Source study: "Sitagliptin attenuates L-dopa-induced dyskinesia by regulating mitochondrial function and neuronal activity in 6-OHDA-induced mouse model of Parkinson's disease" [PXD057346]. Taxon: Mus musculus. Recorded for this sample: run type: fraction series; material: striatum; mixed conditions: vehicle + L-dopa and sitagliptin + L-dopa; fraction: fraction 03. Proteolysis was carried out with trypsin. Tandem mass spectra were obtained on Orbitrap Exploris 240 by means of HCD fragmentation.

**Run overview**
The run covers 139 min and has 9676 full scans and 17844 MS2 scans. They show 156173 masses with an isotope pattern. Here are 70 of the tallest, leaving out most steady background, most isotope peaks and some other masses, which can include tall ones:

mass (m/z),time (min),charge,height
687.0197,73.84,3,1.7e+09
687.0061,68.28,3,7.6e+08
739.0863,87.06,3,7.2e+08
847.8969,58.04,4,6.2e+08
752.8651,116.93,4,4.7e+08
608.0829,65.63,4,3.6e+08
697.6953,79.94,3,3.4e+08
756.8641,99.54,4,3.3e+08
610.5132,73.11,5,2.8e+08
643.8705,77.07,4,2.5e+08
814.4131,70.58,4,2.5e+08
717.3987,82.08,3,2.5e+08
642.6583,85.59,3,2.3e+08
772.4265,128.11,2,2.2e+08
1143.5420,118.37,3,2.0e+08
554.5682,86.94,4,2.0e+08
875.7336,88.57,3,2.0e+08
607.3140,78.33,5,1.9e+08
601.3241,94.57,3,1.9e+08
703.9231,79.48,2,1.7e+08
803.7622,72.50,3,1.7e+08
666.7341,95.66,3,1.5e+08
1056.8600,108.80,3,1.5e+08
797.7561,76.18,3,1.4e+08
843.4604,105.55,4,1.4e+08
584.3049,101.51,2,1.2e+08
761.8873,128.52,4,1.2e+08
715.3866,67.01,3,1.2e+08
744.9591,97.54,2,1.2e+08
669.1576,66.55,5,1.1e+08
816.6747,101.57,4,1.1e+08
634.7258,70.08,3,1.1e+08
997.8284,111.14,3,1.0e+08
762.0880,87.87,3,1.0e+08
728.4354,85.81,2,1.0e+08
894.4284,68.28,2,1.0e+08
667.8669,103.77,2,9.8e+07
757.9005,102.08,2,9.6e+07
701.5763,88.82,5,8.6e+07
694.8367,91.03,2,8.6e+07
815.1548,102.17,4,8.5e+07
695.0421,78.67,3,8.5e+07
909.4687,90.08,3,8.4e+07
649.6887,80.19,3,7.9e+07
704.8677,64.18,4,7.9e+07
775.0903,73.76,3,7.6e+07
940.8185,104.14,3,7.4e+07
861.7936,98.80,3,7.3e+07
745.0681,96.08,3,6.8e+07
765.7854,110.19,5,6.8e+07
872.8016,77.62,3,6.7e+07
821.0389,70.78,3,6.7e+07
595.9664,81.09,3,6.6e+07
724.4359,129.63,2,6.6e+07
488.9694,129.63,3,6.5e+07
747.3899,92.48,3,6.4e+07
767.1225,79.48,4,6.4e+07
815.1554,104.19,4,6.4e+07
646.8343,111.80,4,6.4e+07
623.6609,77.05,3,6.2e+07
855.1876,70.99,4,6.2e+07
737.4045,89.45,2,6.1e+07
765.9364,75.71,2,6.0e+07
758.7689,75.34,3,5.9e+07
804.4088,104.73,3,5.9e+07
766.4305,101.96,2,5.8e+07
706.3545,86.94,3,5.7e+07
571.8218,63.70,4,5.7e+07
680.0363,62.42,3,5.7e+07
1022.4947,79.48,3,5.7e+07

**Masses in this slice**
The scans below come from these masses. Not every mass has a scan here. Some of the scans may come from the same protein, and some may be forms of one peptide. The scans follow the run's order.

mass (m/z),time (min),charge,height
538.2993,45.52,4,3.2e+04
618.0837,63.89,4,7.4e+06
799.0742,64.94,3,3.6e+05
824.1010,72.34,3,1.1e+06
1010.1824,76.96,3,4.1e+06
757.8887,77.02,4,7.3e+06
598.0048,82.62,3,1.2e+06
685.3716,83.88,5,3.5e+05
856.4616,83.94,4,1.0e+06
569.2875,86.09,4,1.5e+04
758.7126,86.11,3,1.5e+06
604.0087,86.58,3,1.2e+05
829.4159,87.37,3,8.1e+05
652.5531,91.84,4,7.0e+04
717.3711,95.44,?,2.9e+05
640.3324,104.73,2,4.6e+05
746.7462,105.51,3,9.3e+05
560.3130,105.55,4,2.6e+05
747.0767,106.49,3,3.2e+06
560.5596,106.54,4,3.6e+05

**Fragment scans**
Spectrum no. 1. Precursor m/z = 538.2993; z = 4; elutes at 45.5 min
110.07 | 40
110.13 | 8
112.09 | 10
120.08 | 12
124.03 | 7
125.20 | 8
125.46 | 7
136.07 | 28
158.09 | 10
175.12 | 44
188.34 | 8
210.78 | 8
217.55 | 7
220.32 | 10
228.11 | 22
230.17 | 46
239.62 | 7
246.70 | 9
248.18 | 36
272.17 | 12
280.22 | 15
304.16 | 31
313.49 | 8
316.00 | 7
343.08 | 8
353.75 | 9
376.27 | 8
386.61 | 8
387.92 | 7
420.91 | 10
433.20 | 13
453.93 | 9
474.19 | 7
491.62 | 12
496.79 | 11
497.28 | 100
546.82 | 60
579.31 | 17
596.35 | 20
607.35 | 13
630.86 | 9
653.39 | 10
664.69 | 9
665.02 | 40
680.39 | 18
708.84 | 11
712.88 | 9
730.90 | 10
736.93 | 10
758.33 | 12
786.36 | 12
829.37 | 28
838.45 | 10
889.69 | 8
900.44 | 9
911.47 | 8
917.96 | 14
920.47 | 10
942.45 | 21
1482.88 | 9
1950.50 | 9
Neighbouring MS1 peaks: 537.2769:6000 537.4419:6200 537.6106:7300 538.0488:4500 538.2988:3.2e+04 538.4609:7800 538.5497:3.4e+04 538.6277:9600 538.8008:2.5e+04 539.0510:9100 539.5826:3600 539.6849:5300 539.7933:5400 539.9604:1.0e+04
Ions assigned: 112.09 [immonium R-NH3] | 120.08 [immonium F] | 158.09 [y1-NH3] | 175.12 [y1] | 230.17 [intact tag] | 304.16 [y2] | 433.20 [y3] | 497.28 [b5(2+)] | 546.82 [b6(2+)] | 579.31 [y10(2+)] | 596.35 [b7(2+)] | 708.84 [y13(2+)] | 758.33 [y6-NH3] | 829.37 [y7-NH3] | 942.45 [y8-NH3]
Candidate: [+229.1629]-K[+229.1629]FSGDVVLAARDEER
How sure: 99%
Other possibilities: nothing close
Source protein: Carbonyl reductase [NADPH] 1 (Cbr1, P48758)

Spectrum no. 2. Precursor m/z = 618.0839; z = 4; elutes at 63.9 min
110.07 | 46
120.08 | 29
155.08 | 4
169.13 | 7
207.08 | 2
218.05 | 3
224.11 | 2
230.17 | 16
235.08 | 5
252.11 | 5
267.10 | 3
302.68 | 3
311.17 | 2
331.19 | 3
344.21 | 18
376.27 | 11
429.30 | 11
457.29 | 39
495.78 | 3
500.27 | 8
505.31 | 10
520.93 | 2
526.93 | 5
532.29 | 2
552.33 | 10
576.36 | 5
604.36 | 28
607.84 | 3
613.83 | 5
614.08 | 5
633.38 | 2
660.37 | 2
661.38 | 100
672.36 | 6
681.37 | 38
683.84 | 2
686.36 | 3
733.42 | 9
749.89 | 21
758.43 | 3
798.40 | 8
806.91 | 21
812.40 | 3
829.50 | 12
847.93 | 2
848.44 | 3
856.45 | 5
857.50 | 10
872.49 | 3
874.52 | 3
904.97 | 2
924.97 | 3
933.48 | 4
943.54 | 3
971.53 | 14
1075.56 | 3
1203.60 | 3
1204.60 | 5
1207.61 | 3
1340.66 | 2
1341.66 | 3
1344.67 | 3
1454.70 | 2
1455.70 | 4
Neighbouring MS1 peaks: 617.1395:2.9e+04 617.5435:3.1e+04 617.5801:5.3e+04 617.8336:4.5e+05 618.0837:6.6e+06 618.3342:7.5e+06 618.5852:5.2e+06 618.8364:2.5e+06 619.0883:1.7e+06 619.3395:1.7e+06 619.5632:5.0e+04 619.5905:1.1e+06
Ions assigned: 110.07 [immonium H] | 120.08 [immonium F] | 155.08 [internal GP] | 224.11 [internal NH-CO] | 230.17 [intact tag] | 252.11 [internal NH] | 267.10 [internal HE] | 311.17 [internal PVN] | 344.21 [b1] | 376.27 [y1] | 429.30 [a2] | 457.29 [b2] | 495.78 [y6(2+)] | 500.27 [y10(3+)] | 505.31 [y2] | 552.33 [y7(2+)] | 576.36 [a3] | 604.36 [b3] | 607.84 [y8-H2O(2+)] | 613.83 [prec-NH3(4+)] | 614.08 [prec-NH3(4+) isotope] | 633.38 [a4] | 661.38 [b4] | 672.36 [y9-H2O(2+)] | 681.37 [y9(2+)] | 683.84 [b10(2+)] | 733.42 [y4] | 749.89 [y10(2+)] | 758.43 [b5] | 798.40 [y11-NH3(2+)] | 806.91 [y11(2+)] | 829.50 [a6] | 847.93 [y12-NH3(2+)] | 848.44 [y12-NH3(2+) isotope] | 856.45 [y12(2+)] | 857.50 [b6] | 872.49 [y5-NH3] | 904.97 [y13(2+)] | 924.97 [y14-NH3(2+)] | 933.48 [y14(2+)] | 943.54 [a7] | 971.53 [b7]
Candidate: [+229.1629]-NLFGPVNHEELTRDLEK[+229.1629]
How sure: 99%
Other possibilities: nothing close
Source protein: Cyclin-dependent kinase inhibitor 1B (Cdkn1b, P46414)

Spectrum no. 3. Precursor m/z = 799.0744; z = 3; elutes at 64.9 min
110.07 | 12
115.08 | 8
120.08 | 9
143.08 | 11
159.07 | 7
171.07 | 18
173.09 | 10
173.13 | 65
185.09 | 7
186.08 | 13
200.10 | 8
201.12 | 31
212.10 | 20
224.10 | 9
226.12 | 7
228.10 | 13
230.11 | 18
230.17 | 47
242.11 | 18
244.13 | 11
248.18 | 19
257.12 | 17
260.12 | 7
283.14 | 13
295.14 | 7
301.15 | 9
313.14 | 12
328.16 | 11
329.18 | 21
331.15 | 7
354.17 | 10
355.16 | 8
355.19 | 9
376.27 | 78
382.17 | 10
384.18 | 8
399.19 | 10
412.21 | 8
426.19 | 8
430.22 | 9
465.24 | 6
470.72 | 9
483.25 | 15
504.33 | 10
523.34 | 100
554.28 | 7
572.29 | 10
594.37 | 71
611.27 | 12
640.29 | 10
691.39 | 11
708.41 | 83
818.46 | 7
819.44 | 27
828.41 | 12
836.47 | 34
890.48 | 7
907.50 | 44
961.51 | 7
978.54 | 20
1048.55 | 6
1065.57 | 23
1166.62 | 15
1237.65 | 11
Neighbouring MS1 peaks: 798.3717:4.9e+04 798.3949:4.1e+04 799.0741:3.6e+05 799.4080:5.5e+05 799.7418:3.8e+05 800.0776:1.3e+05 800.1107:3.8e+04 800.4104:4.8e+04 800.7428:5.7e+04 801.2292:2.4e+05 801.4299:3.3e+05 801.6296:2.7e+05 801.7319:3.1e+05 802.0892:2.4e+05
Ions assigned: 115.08 [internal AA-CO] | 120.08 [immonium F] | 143.08 [internal AA] | 159.07 [internal AS] | 173.09 [internal TA] | 173.13 [a2] | 186.08 [internal AN] | 200.10 [internal AQ] | 201.12 [b2] | 212.10 [internal QT-H2O] | 226.12 [internal TAA-H2O] | 230.11 [internal QT] | 230.17 [intact tag] | 242.11 [internal AST-H2O] | 244.13 [internal TAA] | 257.12 [internal AAN] | 260.12 [internal AST] | 283.14 [internal QTA-H2O] | 301.15 [internal QTA] | 328.16 [internal AAAN] | 329.18 [b3] | 331.15 [internal AAST] | 376.27 [y1] | 412.21 [b4-H2O] | 430.22 [b4] | 483.25 [b5-H2O] | 523.34 [y2] | 554.28 [b6-H2O] | 572.29 [b6] | 594.37 [y3] | 691.39 [y4-NH3] | 708.41 [y4] | 819.44 [y5-NH3] | 828.41 [b9] | 836.47 [y5] | 890.48 [y6-NH3] | 907.50 [y6] | 961.51 [y7-NH3] | 978.54 [y7] | 1048.55 [y8-NH3] | 1065.57 [y8] | 1166.62 [y9] | 1237.65 [y10]
Candidate: TVQTAAANAASTAATSAAQNAFK[+229.1629]
How sure: 99%
Other possibilities: nothing close
Source protein: Secretory carrier-associated membrane protein 1 (Scamp1, Q8K021)

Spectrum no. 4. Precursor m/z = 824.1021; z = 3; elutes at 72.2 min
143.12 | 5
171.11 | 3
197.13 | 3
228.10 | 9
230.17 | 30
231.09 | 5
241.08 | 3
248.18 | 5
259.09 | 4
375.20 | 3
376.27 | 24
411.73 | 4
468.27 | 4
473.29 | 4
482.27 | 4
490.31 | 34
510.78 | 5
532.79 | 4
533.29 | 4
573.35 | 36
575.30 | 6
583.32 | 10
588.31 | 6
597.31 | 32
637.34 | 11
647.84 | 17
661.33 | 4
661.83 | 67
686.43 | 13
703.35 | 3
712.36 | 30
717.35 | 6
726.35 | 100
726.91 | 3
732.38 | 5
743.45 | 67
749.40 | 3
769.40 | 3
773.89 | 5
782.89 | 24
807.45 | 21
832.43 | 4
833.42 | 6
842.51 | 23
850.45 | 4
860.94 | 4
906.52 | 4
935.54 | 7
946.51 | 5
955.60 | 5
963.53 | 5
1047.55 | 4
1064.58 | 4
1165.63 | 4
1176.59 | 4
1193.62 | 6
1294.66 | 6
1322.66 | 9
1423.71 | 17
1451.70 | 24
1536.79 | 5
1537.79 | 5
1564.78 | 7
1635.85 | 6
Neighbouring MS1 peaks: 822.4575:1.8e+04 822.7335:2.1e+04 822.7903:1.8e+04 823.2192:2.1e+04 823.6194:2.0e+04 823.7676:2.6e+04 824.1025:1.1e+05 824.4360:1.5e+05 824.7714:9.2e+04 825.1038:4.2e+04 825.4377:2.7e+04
Ions assigned: 143.12 [internal GL-CO] | 171.11 [internal GL] | 230.17 [intact tag] | 231.09 [internal ET] | 241.08 [internal EE-H2O] | 259.09 [internal EE] | 375.20 [b4(2+)] | 376.27 [y1] | 473.29 [y2-NH3] | 482.27 [b6(2+)] | 490.31 [y2] | 532.79 [b7(2+)] | 533.29 [b7(2+) isotope] | 573.35 [y3-CH4SO] | 588.31 [b8-H2O(2+)] | 597.31 [b8(2+)] | 637.34 [y3] | 661.83 [b9(2+)] | 686.43 [y4-CH4SO] | 717.35 [b10-H2O(2+)] | 726.35 [b10(2+)] | 732.38 [b4-NH3] | 743.45 [y5-CH4SO] | 749.40 [b4] | 773.89 [b11-H2O(2+)] | 782.89 [b11(2+)] | 807.45 [y5] | 832.43 [b12(2+)] | 833.42 [b5-NH3] | 842.51 [y6-CH4SO] | 850.45 [b5] | 860.94 [b13(2+)] | 906.52 [y6] | 935.54 [a6] | 946.51 [b6-NH3] | 955.60 [y7-CH4SO] | 963.53 [b6] | 1064.58 [b7] | 1165.63 [a8] | 1176.59 [b8-NH3] | 1193.62 [b8] | 1294.66 [a9] | 1322.66 [b9] | 1423.71 [a10] | 1451.70 [b10] | 1536.79 [a11] | 1537.79 [a11 isotope] | 1564.78 [b11]
Candidate: [+229.1629]-FRSETITEEELVGLM[+15.9949]NK[+229.1629]
How sure: 99%
Other possibilities: nothing close
Source protein: Carbonyl reductase [NADPH] 1 (Cbr1, P48758)

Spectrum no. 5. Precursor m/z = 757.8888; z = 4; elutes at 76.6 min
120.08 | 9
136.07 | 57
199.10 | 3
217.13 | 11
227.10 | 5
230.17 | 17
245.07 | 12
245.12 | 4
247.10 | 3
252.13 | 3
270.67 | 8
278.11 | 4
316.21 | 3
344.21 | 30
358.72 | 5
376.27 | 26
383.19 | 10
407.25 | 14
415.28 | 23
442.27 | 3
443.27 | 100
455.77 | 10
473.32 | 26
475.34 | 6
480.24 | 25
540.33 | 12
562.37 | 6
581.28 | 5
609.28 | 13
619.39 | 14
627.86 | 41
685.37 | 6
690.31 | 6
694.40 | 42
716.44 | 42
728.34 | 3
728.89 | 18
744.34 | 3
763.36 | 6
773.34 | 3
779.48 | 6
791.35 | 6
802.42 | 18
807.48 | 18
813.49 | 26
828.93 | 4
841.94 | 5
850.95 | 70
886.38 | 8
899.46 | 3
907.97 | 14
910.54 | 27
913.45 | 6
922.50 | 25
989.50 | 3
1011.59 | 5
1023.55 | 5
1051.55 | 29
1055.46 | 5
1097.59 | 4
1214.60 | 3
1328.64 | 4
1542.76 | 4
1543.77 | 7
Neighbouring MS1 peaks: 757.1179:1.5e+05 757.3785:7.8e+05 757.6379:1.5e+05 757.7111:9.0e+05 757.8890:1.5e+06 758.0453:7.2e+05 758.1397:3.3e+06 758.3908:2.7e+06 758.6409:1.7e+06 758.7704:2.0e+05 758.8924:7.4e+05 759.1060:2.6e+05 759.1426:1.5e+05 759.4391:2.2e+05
Ions assigned: 120.08 [immonium F] | 136.07 [immonium Y] | 199.10 [internal TP] | 217.13 [internal PF-CO] | 230.17 [intact tag] | 245.07 [internal DE] | 245.12 [internal PF] | 252.13 [internal PPG] | 278.11 [internal YN] | 316.21 [a1] | 344.21 [b1] | 358.72 [y5(2+)] | 376.27 [y1] | 383.19 [internal PGLD] | 407.25 [y6(2+)] | 415.28 [a2] | 443.27 [b2] | 455.77 [y7(2+)] | 475.34 [y2] | 480.24 [internal PPGLD] | 540.33 [b3] | 562.37 [y3] | 609.28 [internal PPGLDE] | 619.39 [y4] | 627.86 [y10(2+)] | 685.37 [y11(2+)] | 690.31 [internal PFSDSR] | 694.40 [b5] | 716.44 [y5] | 728.89 [y12(2+)] | 779.48 [a6] | 802.42 [y13(2+)] | 807.48 [b6] | 813.49 [y6] | 841.94 [y14-H2O(2+)] | 850.95 [y14(2+)] | 899.46 [y15-NH3(2+)] | 907.97 [y15(2+)] | 910.54 [y7] | 922.50 [b7] | 989.50 [y16(2+)] | 1011.59 [y8] | 1023.55 [a8] | 1051.55 [b8] | 1214.60 [b9] | 1328.64 [b10]
Candidate: [+229.1629]-NVPPGLDEYNPFSDSRTPPPGSVK[+229.1629]
How sure: 99%
Other possibilities: nothing close
Source protein: Secretory carrier-associated membrane protein 1 (Scamp1, Q8K021)

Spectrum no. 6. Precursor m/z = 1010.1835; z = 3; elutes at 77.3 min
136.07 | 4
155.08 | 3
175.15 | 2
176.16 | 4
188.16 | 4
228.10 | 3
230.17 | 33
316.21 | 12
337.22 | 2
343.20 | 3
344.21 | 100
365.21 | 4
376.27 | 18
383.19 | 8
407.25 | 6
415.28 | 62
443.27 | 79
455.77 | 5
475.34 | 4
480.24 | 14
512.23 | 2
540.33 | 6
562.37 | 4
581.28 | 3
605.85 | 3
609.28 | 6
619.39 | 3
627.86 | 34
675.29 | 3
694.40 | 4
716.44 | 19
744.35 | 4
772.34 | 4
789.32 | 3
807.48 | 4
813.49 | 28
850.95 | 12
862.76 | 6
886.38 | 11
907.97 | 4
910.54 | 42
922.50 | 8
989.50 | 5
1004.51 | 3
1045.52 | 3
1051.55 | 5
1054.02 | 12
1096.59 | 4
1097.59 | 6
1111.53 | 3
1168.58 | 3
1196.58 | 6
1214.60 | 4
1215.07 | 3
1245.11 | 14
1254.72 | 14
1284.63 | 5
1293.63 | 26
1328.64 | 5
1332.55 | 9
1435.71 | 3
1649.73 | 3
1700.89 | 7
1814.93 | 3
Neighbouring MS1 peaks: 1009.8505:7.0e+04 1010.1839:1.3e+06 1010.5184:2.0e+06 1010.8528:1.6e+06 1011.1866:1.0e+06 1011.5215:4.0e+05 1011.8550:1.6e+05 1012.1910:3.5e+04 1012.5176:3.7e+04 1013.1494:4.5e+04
The same neutral mass as scan 5, at another charge. Shared peaks include scan 5's y6, y6(2+), y7, y7(2+), y10(2+), y14(2+), y15(2+) and y16(2+).
Ions assigned: 136.07 [immonium Y] | 155.08 [internal PG] | 230.17 [intact tag] | 316.21 [a1] | 344.21 [b1] | 365.21 [internal PPGL] | 376.27 [y1] | 383.19 [internal PGLD] | 407.25 [y6(2+)] | 415.28 [a2] | 443.27 [b2] | 455.77 [y7(2+)] | 475.34 [y2] | 480.24 [internal PPGLD] | 512.23 [internal PGLDE] | 540.33 [b3] | 562.37 [y3] | 609.28 [internal PPGLDE] | 619.39 [y4] | 627.86 [y10(2+)] | 675.29 [internal PGLDEY] | 694.40 [b5] | 716.44 [y5] | 807.48 [b6] | 813.49 [y6] | 850.95 [y14(2+)] | 862.76 [y22(3+)] | 907.97 [y15(2+)] | 910.54 [y7] | 922.50 [b7] | 989.50 [y16(2+)] | 1004.51 [prec-NH3(3+)] | 1051.55 [b8] | 1054.02 [y17(2+)] | 1111.53 [y18(2+)] | 1196.58 [y20(2+)] | 1214.60 [b9] | 1245.11 [y21(2+)] | 1254.72 [y10] | 1284.63 [y22-H2O(2+)] | 1293.63 [y22(2+)] | 1328.64 [b10] | 1700.89 [y14] | 1814.93 [y15]
Candidate: [+229.1629]-NVPPGLDEYNPFSDSRTPPPGSVK[+229.1629]
How sure: 99%
Other possibilities: nothing close
Source protein: Secretory carrier-associated membrane protein 1 (Scamp1, Q8K021)

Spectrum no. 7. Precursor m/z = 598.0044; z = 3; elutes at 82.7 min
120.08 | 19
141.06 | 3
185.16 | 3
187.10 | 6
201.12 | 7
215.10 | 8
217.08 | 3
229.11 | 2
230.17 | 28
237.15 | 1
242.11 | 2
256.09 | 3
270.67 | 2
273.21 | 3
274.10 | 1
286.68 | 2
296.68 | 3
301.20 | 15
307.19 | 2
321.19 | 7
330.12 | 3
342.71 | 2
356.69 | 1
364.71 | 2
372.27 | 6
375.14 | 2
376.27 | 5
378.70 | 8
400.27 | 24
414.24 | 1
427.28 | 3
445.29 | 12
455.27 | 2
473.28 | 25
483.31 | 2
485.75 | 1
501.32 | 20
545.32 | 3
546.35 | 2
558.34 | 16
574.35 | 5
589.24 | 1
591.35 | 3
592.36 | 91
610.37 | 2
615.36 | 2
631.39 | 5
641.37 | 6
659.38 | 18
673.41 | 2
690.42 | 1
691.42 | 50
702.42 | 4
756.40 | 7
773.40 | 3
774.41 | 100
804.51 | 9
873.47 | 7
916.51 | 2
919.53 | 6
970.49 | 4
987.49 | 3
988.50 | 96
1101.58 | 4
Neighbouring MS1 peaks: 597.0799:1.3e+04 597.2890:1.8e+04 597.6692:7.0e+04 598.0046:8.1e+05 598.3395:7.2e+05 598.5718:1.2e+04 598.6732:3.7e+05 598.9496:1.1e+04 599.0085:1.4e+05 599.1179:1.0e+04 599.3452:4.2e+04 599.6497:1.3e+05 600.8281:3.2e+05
Ions assigned: 120.08 [immonium F] | 187.10 [internal DV-CO] | 201.12 [internal VT] | 215.10 [internal DV] | 217.08 [internal TD] | 229.11 [internal DI] | 230.17 [intact tag] | 256.09 [internal GTD-H2O] | 273.21 [a1] | 274.10 [internal GTD] | 296.68 [y3(2+)] | 301.20 [b1] | 330.12 [internal DVD] | 372.27 [a2] | 375.14 [internal TGTD] | 376.27 [y1] | 400.27 [b2] | 427.28 [y2-H2O] | 445.29 [y2] | 483.31 [b3-H2O] | 501.32 [b3] | 558.34 [b4] | 574.35 [y3-H2O] | 592.36 [y3] | 631.39 [a5] | 641.37 [b5-H2O] | 659.38 [b5] | 673.41 [y4-H2O] | 691.42 [y4] | 756.40 [b6-H2O] | 774.41 [b6] | 804.51 [y5] | 873.47 [b7] | 919.53 [y6] | 970.49 [b8-H2O] | 988.50 [b8] | 1101.58 [b9]
Candidate: [+229.1629]-AVTGTDVDIVFS[-18.0106]K[+229.1629]
How sure: 90%
Other possibilities: nothing close
Source protein: Tubulin polymerization-promoting protein family member 3 (Tppp3, Q9CRB6)

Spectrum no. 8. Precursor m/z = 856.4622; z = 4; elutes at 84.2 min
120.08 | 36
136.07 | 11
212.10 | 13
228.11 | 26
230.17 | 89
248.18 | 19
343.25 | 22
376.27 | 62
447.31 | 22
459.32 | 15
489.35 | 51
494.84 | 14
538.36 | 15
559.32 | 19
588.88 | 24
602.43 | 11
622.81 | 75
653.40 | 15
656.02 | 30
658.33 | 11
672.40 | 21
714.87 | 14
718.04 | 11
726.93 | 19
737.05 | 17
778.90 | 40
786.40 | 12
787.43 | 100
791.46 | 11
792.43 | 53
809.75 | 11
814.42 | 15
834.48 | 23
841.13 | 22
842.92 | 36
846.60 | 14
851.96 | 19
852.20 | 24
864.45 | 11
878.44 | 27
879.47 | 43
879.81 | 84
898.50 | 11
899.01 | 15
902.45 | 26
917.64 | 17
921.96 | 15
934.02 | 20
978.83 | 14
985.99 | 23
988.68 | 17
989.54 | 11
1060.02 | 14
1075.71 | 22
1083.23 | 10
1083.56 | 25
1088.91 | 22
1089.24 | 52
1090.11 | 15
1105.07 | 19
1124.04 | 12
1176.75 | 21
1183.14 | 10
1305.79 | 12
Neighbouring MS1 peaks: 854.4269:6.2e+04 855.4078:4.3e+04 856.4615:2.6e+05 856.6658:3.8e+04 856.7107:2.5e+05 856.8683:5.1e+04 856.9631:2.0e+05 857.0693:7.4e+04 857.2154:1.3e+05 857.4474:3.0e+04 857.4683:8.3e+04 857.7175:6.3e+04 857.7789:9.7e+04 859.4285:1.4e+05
Ions assigned: 120.08 [immonium F] | 230.17 [intact tag] | 343.25 [b1] | 376.27 [y1] | 459.32 [y4(2+)] | 489.35 [y2] | 494.84 [y5(2+)] | 538.36 [y6(2+)] | 559.32 [b3] | 588.88 [y7(2+)] | 622.81 [b9(2+)] | 653.40 [y8(2+)] | 658.33 [b10(2+)] | 672.40 [b4] | 714.87 [b11(2+)] | 726.93 [y9(2+)] | 778.90 [b12(2+)] | 787.43 [b5] | 814.42 [b13(2+)] | 834.48 [y11(2+)] | 841.13 [y20(3+)] | 842.92 [b14(2+)] | 846.60 [y3] | 851.96 [prec-H2O(4+)] | 852.20 [prec-NH3(4+)] | 878.44 [b15(2+)] | 879.47 [y21(3+)] | 879.81 [y21(3+) isotope] | 898.50 [y13(2+)] | 899.01 [y13(2+) isotope] | 902.45 [b6] | 917.64 [y4] | 921.96 [b16(2+)] | 934.02 [y14(2+)] | 978.83 [b24(3+)] | 985.99 [b17(2+)] | 988.68 [y5] | 989.54 [y15-NH3(2+)] | 1075.71 [y6] | 1090.11 [y17(2+)] | 1124.04 [b19(2+)] | 1176.75 [y7] | 1183.14 [y19(2+)] | 1305.79 [y8]
Candidate: [+229.1629]-LSELDDRADALQAGASQFETSAAK[+229.1629]LK[+229.1629]
How sure: 99%
Other possibilities: nothing close
Source protein: Vesicle-associated membrane protein 2 (Vamp2, P63044) (or a close relative)

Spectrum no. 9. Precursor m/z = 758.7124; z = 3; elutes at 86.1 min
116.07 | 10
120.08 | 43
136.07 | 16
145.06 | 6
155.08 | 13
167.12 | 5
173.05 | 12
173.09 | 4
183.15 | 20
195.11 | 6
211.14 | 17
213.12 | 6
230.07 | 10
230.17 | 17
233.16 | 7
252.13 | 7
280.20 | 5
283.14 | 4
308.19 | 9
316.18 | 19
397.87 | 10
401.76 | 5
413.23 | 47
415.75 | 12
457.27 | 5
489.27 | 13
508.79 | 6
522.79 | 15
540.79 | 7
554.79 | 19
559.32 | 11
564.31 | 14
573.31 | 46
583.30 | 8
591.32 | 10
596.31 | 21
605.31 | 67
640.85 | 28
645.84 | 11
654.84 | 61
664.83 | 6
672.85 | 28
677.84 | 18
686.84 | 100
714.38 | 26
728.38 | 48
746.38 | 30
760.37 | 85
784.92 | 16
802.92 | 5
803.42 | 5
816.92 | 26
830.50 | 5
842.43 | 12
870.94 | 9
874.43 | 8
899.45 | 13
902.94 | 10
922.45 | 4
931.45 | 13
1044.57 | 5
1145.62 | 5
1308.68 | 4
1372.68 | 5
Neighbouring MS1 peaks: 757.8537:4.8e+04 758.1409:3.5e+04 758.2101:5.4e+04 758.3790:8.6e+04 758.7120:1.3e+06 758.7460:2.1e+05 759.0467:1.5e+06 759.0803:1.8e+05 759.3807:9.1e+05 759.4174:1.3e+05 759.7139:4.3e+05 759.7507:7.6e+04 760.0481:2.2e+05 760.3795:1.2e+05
Ions assigned: 120.08 [immonium F] | 136.07 [immonium Y] | 145.06 [internal N[+0.9840]G-CO] | 155.08 [internal GP] | 167.12 [internal PP-CO] | 173.05 [internal N[+0.9840]G] | 183.15 [internal PL-CO] | 195.11 [internal PP] | 211.14 [internal PL] | 230.07 [internal N[+0.9840]GG] | 230.17 [intact tag] | 252.13 [internal GPP] | 308.19 [internal PPL] | 316.18 [y3] | 413.23 [y4] | 415.75 [b4(2+)] | 489.27 [b5(2+)] | 554.79 [b6(2+)] | 596.31 [b7-H2O(2+)] | 605.31 [b7(2+)] | 677.84 [b8-H2O(2+)] | 686.84 [b8(2+)] | 760.37 [b9(2+)] | 816.92 [b10(2+)] | 830.50 [b4] | 874.43 [b11(2+)] | 902.94 [b12(2+)] | 922.45 [b13-H2O(2+)] | 931.45 [b13(2+)] | 1044.57 [b6-CH4SO] | 1145.62 [b7-CH4SO] | 1308.68 [b8-CH4SO] | 1372.68 [b8]
Candidate: [+229.1629]-GK[+229.1629]GEM[+15.9949]MTYFLN[+0.9840]GGPPLS
How sure: 95%
Other possibilities: nothing close
Source protein: Adenylate cyclase type 5 (Adcy5, P84309)

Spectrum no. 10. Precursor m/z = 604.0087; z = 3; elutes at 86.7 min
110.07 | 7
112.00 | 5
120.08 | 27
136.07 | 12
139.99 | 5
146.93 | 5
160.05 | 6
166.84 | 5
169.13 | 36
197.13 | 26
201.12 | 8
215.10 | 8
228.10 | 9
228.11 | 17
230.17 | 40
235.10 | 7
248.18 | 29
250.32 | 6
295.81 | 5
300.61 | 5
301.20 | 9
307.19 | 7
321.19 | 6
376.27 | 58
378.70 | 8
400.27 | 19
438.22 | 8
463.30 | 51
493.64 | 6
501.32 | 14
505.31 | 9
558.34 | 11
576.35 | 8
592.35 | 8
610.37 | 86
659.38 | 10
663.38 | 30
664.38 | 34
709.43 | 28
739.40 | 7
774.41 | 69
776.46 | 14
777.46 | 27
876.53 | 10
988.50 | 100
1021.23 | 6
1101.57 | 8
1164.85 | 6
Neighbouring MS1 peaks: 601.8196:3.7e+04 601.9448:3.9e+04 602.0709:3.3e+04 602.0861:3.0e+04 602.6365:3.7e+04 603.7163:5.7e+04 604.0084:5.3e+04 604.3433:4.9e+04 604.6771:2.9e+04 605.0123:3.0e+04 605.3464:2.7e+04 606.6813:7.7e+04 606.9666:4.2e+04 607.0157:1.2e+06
Compared with scan 7, this peptide measures about 18.01 Da heavier. The peaks in common include scan 7's b2, b3, b4, b5, b6, b8, b9 and y1. Moved by the same mass: scan 7's y2 to 463.30, y3 to 610.37, y4 to 709.43.
Ions assigned: 120.08 [immonium F] | 201.12 [internal VT] | 215.10 [internal DV] | 230.17 [intact tag] | 235.10 [internal FS] | 301.20 [b1] | 376.27 [y1] | 400.27 [b2] | 463.30 [y2] | 501.32 [b3] | 558.34 [b4] | 592.35 [y3-H2O] | 610.37 [y3] | 659.38 [b5] | 709.43 [y4] | 774.41 [b6] | 988.50 [b8] | 1101.57 [b9]
Candidate: [+229.1629]-AVTGTDVDIVFSK[+229.1629]
How sure: 99%
Other possibilities: nothing close
Source protein: Tubulin polymerization-promoting protein family member 3 (Tppp3, Q9CRB6)

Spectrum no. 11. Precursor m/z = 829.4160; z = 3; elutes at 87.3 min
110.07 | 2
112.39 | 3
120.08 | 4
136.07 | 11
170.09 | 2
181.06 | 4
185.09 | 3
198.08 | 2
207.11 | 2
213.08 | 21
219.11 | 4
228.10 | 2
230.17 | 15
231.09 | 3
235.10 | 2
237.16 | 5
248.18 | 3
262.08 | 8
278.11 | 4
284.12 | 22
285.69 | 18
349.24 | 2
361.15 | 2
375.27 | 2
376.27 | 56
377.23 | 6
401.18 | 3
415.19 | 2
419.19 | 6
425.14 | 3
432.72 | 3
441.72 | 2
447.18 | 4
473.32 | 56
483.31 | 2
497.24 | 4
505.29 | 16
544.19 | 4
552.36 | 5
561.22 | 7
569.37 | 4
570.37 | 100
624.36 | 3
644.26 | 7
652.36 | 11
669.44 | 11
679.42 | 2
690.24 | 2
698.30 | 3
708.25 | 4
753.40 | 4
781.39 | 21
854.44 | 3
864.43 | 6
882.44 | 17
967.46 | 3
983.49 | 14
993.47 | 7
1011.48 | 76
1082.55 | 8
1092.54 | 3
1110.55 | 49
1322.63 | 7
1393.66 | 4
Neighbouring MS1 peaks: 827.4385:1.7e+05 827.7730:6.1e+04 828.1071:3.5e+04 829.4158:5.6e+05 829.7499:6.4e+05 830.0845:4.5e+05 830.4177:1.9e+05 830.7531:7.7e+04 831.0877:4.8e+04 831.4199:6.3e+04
Ions assigned: 120.08 [immonium F] | 136.07 [immonium Y] | 185.09 [internal PD-CO] | 207.11 [internal AY-CO] | 213.08 [internal PD] | 230.17 [intact tag] | 231.09 [internal ET] | 235.10 [internal AY] | 237.16 [y2(2+)] | 262.08 [internal NM[+15.9949]] | 278.11 [internal YN] | 284.12 [internal PDA] | 285.69 [y3(2+)] | 349.24 [a1] | 361.15 [internal NM[+15.9949]V] | 376.27 [y1] | 377.23 [b1] | 425.14 [internal YNM[+15.9949]] | 447.18 [internal PDAY] | 473.32 [y2] | 505.29 [b2] | 552.36 [y3-H2O] | 561.22 [internal PDAYN] | 570.37 [y3] | 624.36 [a3] | 652.36 [b3] | 669.44 [y4] | 708.25 [internal PDAYNM[+15.9949]] | 753.40 [a4] | 781.39 [b4] | 854.44 [a5] | 864.43 [b5-H2O] | 882.44 [b5] | 983.49 [a6] | 993.47 [b6-H2O] | 1011.48 [b6] | 1082.55 [a7] | 1092.54 [b7-H2O] | 1110.55 [b7] | 1322.63 [b9] | 1393.66 [b10]
Candidate: [+229.1629]-FQFETEVPDAYNM[+15.9949]VPPK[+229.1629]
How sure: 99%
Other possibilities: nothing close
Source protein: NEDD8-conjugating enzyme UBE2F (Ube2f, Q9CY34)

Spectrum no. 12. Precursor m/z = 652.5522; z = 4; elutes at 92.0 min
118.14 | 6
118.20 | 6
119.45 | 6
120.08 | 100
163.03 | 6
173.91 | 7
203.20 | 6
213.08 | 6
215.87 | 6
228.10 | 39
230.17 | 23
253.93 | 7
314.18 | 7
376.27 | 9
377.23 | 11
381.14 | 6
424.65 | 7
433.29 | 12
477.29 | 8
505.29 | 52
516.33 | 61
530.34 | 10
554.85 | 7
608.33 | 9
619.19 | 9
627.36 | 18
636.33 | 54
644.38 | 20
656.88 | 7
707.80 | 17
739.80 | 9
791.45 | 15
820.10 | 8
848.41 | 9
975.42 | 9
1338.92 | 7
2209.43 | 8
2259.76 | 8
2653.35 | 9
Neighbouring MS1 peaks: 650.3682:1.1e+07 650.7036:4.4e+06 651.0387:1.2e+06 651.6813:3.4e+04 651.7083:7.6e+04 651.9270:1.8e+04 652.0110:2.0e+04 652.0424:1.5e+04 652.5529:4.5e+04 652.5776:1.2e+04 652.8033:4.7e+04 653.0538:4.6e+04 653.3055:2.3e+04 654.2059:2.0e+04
Ions assigned: nothing assigned
Candidate: not identified

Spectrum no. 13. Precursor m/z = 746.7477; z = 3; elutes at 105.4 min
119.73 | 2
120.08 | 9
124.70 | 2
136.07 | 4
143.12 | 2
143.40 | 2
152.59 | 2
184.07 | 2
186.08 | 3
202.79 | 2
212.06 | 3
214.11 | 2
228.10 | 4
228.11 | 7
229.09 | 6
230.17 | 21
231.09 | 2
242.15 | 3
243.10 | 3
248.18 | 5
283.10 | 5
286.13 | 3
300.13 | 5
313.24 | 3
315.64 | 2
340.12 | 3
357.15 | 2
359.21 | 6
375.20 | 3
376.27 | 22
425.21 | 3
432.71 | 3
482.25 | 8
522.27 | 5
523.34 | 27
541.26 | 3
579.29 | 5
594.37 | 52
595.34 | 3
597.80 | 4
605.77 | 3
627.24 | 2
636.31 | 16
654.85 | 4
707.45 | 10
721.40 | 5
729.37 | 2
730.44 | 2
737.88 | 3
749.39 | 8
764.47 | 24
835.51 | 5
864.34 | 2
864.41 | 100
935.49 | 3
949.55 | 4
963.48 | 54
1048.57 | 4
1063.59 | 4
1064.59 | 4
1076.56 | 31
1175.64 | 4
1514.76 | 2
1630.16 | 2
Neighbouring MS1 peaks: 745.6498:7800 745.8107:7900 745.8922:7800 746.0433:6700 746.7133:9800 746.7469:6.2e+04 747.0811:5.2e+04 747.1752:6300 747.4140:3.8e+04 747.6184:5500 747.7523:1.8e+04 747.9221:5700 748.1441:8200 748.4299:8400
Ions assigned: 120.08 [immonium F] | 136.07 [immonium Y] | 186.08 [internal NA] | 214.11 [internal VN] | 229.09 [internal NN] | 230.17 [intact tag] | 242.15 [internal AGI] | 243.10 [internal NAG] | 286.13 [internal GLD] | 300.13 [internal NNA] | 357.15 [internal NNAG] | 359.21 [b1] | 376.27 [y1] | 522.27 [b2] | 523.34 [y2] | 579.29 [b3] | 594.37 [y3] | 636.31 [b4] | 707.45 [y4] | 721.40 [a5] | 749.39 [b5] | 764.47 [y5] | 835.51 [y6] | 864.41 [b6] | 935.49 [a7] | 949.55 [y7] | 963.48 [b7] | 1048.57 [a8] | 1063.59 [y8] | 1064.59 [y8 isotope] | 1076.56 [b8] | 1175.64 [b9] | 1514.76 [b13-NH3]
Candidate: [+229.1629]-EYGGLDVLVNNAGIAFK[+229.1629]
How sure: 99%
Other possibilities: nothing close
Source protein: Carbonyl reductase [NADPH] 1 (Cbr1, P48758)

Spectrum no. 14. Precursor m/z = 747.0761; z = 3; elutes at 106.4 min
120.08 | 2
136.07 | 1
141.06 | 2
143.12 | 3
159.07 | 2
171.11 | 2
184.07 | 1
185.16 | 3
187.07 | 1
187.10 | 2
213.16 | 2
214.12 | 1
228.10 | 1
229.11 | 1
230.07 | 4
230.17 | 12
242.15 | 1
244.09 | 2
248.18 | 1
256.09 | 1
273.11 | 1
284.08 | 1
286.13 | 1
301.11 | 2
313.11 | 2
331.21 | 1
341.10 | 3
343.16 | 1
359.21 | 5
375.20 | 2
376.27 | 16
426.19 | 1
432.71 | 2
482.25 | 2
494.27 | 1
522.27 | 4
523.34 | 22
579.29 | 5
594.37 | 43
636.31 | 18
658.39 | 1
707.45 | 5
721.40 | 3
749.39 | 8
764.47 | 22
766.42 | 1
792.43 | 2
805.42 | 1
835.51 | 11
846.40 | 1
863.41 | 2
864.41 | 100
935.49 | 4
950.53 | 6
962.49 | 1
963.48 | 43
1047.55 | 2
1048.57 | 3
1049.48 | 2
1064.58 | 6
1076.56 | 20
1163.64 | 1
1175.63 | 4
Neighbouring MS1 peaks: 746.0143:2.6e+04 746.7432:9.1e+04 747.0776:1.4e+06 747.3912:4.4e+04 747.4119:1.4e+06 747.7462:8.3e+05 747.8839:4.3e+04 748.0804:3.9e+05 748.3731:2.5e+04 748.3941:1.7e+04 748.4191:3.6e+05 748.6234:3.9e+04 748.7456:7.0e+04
Compared with scan 13, the neutral mass is about 0.99 Da heavier. Recurring here: scan 13's b8, b9, y1, y2, y3, y4, y5 and y6. Shifted by that mass: that scan's y7 to 950.53, y8 to 1064.58.
Ions assigned: 120.08 [immonium F] | 136.07 [immonium Y] | 143.12 [internal GL-CO] | 159.07 [internal N[+0.9840]A-CO] | 171.11 [internal GL] | 185.16 [internal VL-CO] | 187.07 [internal N[+0.9840]A] | 213.16 [internal VL] | 214.12 [internal VN] | 229.11 [internal LD] | 230.07 [internal NN[+0.9840]] | 230.17 [intact tag] | 242.15 [internal AGI] | 244.09 [internal N[+0.9840]AG] | 286.13 [internal GLD] | 301.11 [internal NN[+0.9840]A] | 331.21 [a1] | 343.16 [internal GGLD] | 359.21 [b1] | 376.27 [y1] | 494.27 [a2] | 522.27 [b2] | 523.34 [y2] | 579.29 [b3] | 594.37 [y3] | 636.31 [b4] | 707.45 [y4] | 721.40 [a5] | 749.39 [b5] | 764.47 [y5] | 835.51 [y6] | 846.40 [b6-H2O] | 864.41 [b6] | 935.49 [a7] | 950.53 [y7] | 963.48 [b7] | 1047.55 [y8-NH3] | 1048.57 [a8] | 1064.58 [y8] | 1076.56 [b8] | 1163.64 [y9] | 1175.63 [b9]
Candidate: [+229.1629]-EYGGLDVLVNN[+0.9840]AGIAFK[+229.1629]
How sure: 95%
Other possibilities: nothing close
Source protein: Carbonyl reductase [NADPH] 1 (Cbr1, P48758)

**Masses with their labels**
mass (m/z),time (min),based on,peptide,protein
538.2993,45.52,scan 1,[+229.1629]-K[+229.1629]FSGDVVLAARDEER,Cbr1
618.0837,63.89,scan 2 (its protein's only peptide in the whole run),[+229.1629]-NLFGPVNHEELTRDLEK[+229.1629],Cdkn1b (rests on one peptide)
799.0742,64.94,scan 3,TVQTAAANAASTAATSAAQNAFK[+229.1629],Scamp1
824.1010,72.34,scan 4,[+229.1629]-FRSETITEEELVGLM[+15.9949]NK[+229.1629],Cbr1
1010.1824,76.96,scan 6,[+229.1629]-NVPPGLDEYNPFSDSRTPPPGSVK[+229.1629],Scamp1
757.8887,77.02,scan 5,[+229.1629]-NVPPGLDEYNPFSDSRTPPPGSVK[+229.1629],Scamp1
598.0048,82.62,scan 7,[+229.1629]-AVTGTDVDIVFS[-18.0106]K[+229.1629],Tppp3
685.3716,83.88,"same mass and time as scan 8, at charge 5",[+229.1629]-LSELDDRADALQAGASQFETSAAK[+229.1629]LK[+229.1629],Vamp2 (or a close relative)
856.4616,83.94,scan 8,[+229.1629]-LSELDDRADALQAGASQFETSAAK[+229.1629]LK[+229.1629],Vamp2 (or a close relative)
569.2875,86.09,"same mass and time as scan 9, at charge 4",[+229.1629]-GK[+229.1629]GEM[+15.9949]MTYFLN[+0.9840]GGPPLS,Adcy5
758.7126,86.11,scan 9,[+229.1629]-GK[+229.1629]GEM[+15.9949]MTYFLN[+0.9840]GGPPLS,Adcy5
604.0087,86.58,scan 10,[+229.1629]-AVTGTDVDIVFSK[+229.1629],Tppp3
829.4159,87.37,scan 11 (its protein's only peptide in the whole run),[+229.1629]-FQFETEVPDAYNM[+15.9949]VPPK[+229.1629],Ube2f (rests on one peptide)
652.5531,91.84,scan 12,unknown,-
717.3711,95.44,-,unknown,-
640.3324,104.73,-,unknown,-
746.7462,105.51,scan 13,[+229.1629]-EYGGLDVLVNNAGIAFK[+229.1629],Cbr1
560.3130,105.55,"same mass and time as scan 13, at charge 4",[+229.1629]-EYGGLDVLVNNAGIAFK[+229.1629],Cbr1
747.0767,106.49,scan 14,[+229.1629]-EYGGLDVLVNN[+0.9840]AGIAFK[+229.1629],Cbr1
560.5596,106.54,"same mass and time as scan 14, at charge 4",[+229.1629]-EYGGLDVLVNN[+0.9840]AGIAFK[+229.1629],Cbr1

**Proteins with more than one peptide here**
- Scans 1, 4, 13 and 14: 3 peptides of Carbonyl reductase [NADPH] 1 (Cbr1, P48758). These scans cover residues 28-42, 80-96 and 158-174 of its 277 residues.
- Scans 3, 5 and 6: 2 peptides of Secretory carrier-associated membrane protein 1 (Scamp1, Q8K021). These scans cover residues 29-52 and 312-334 of its 338 residues.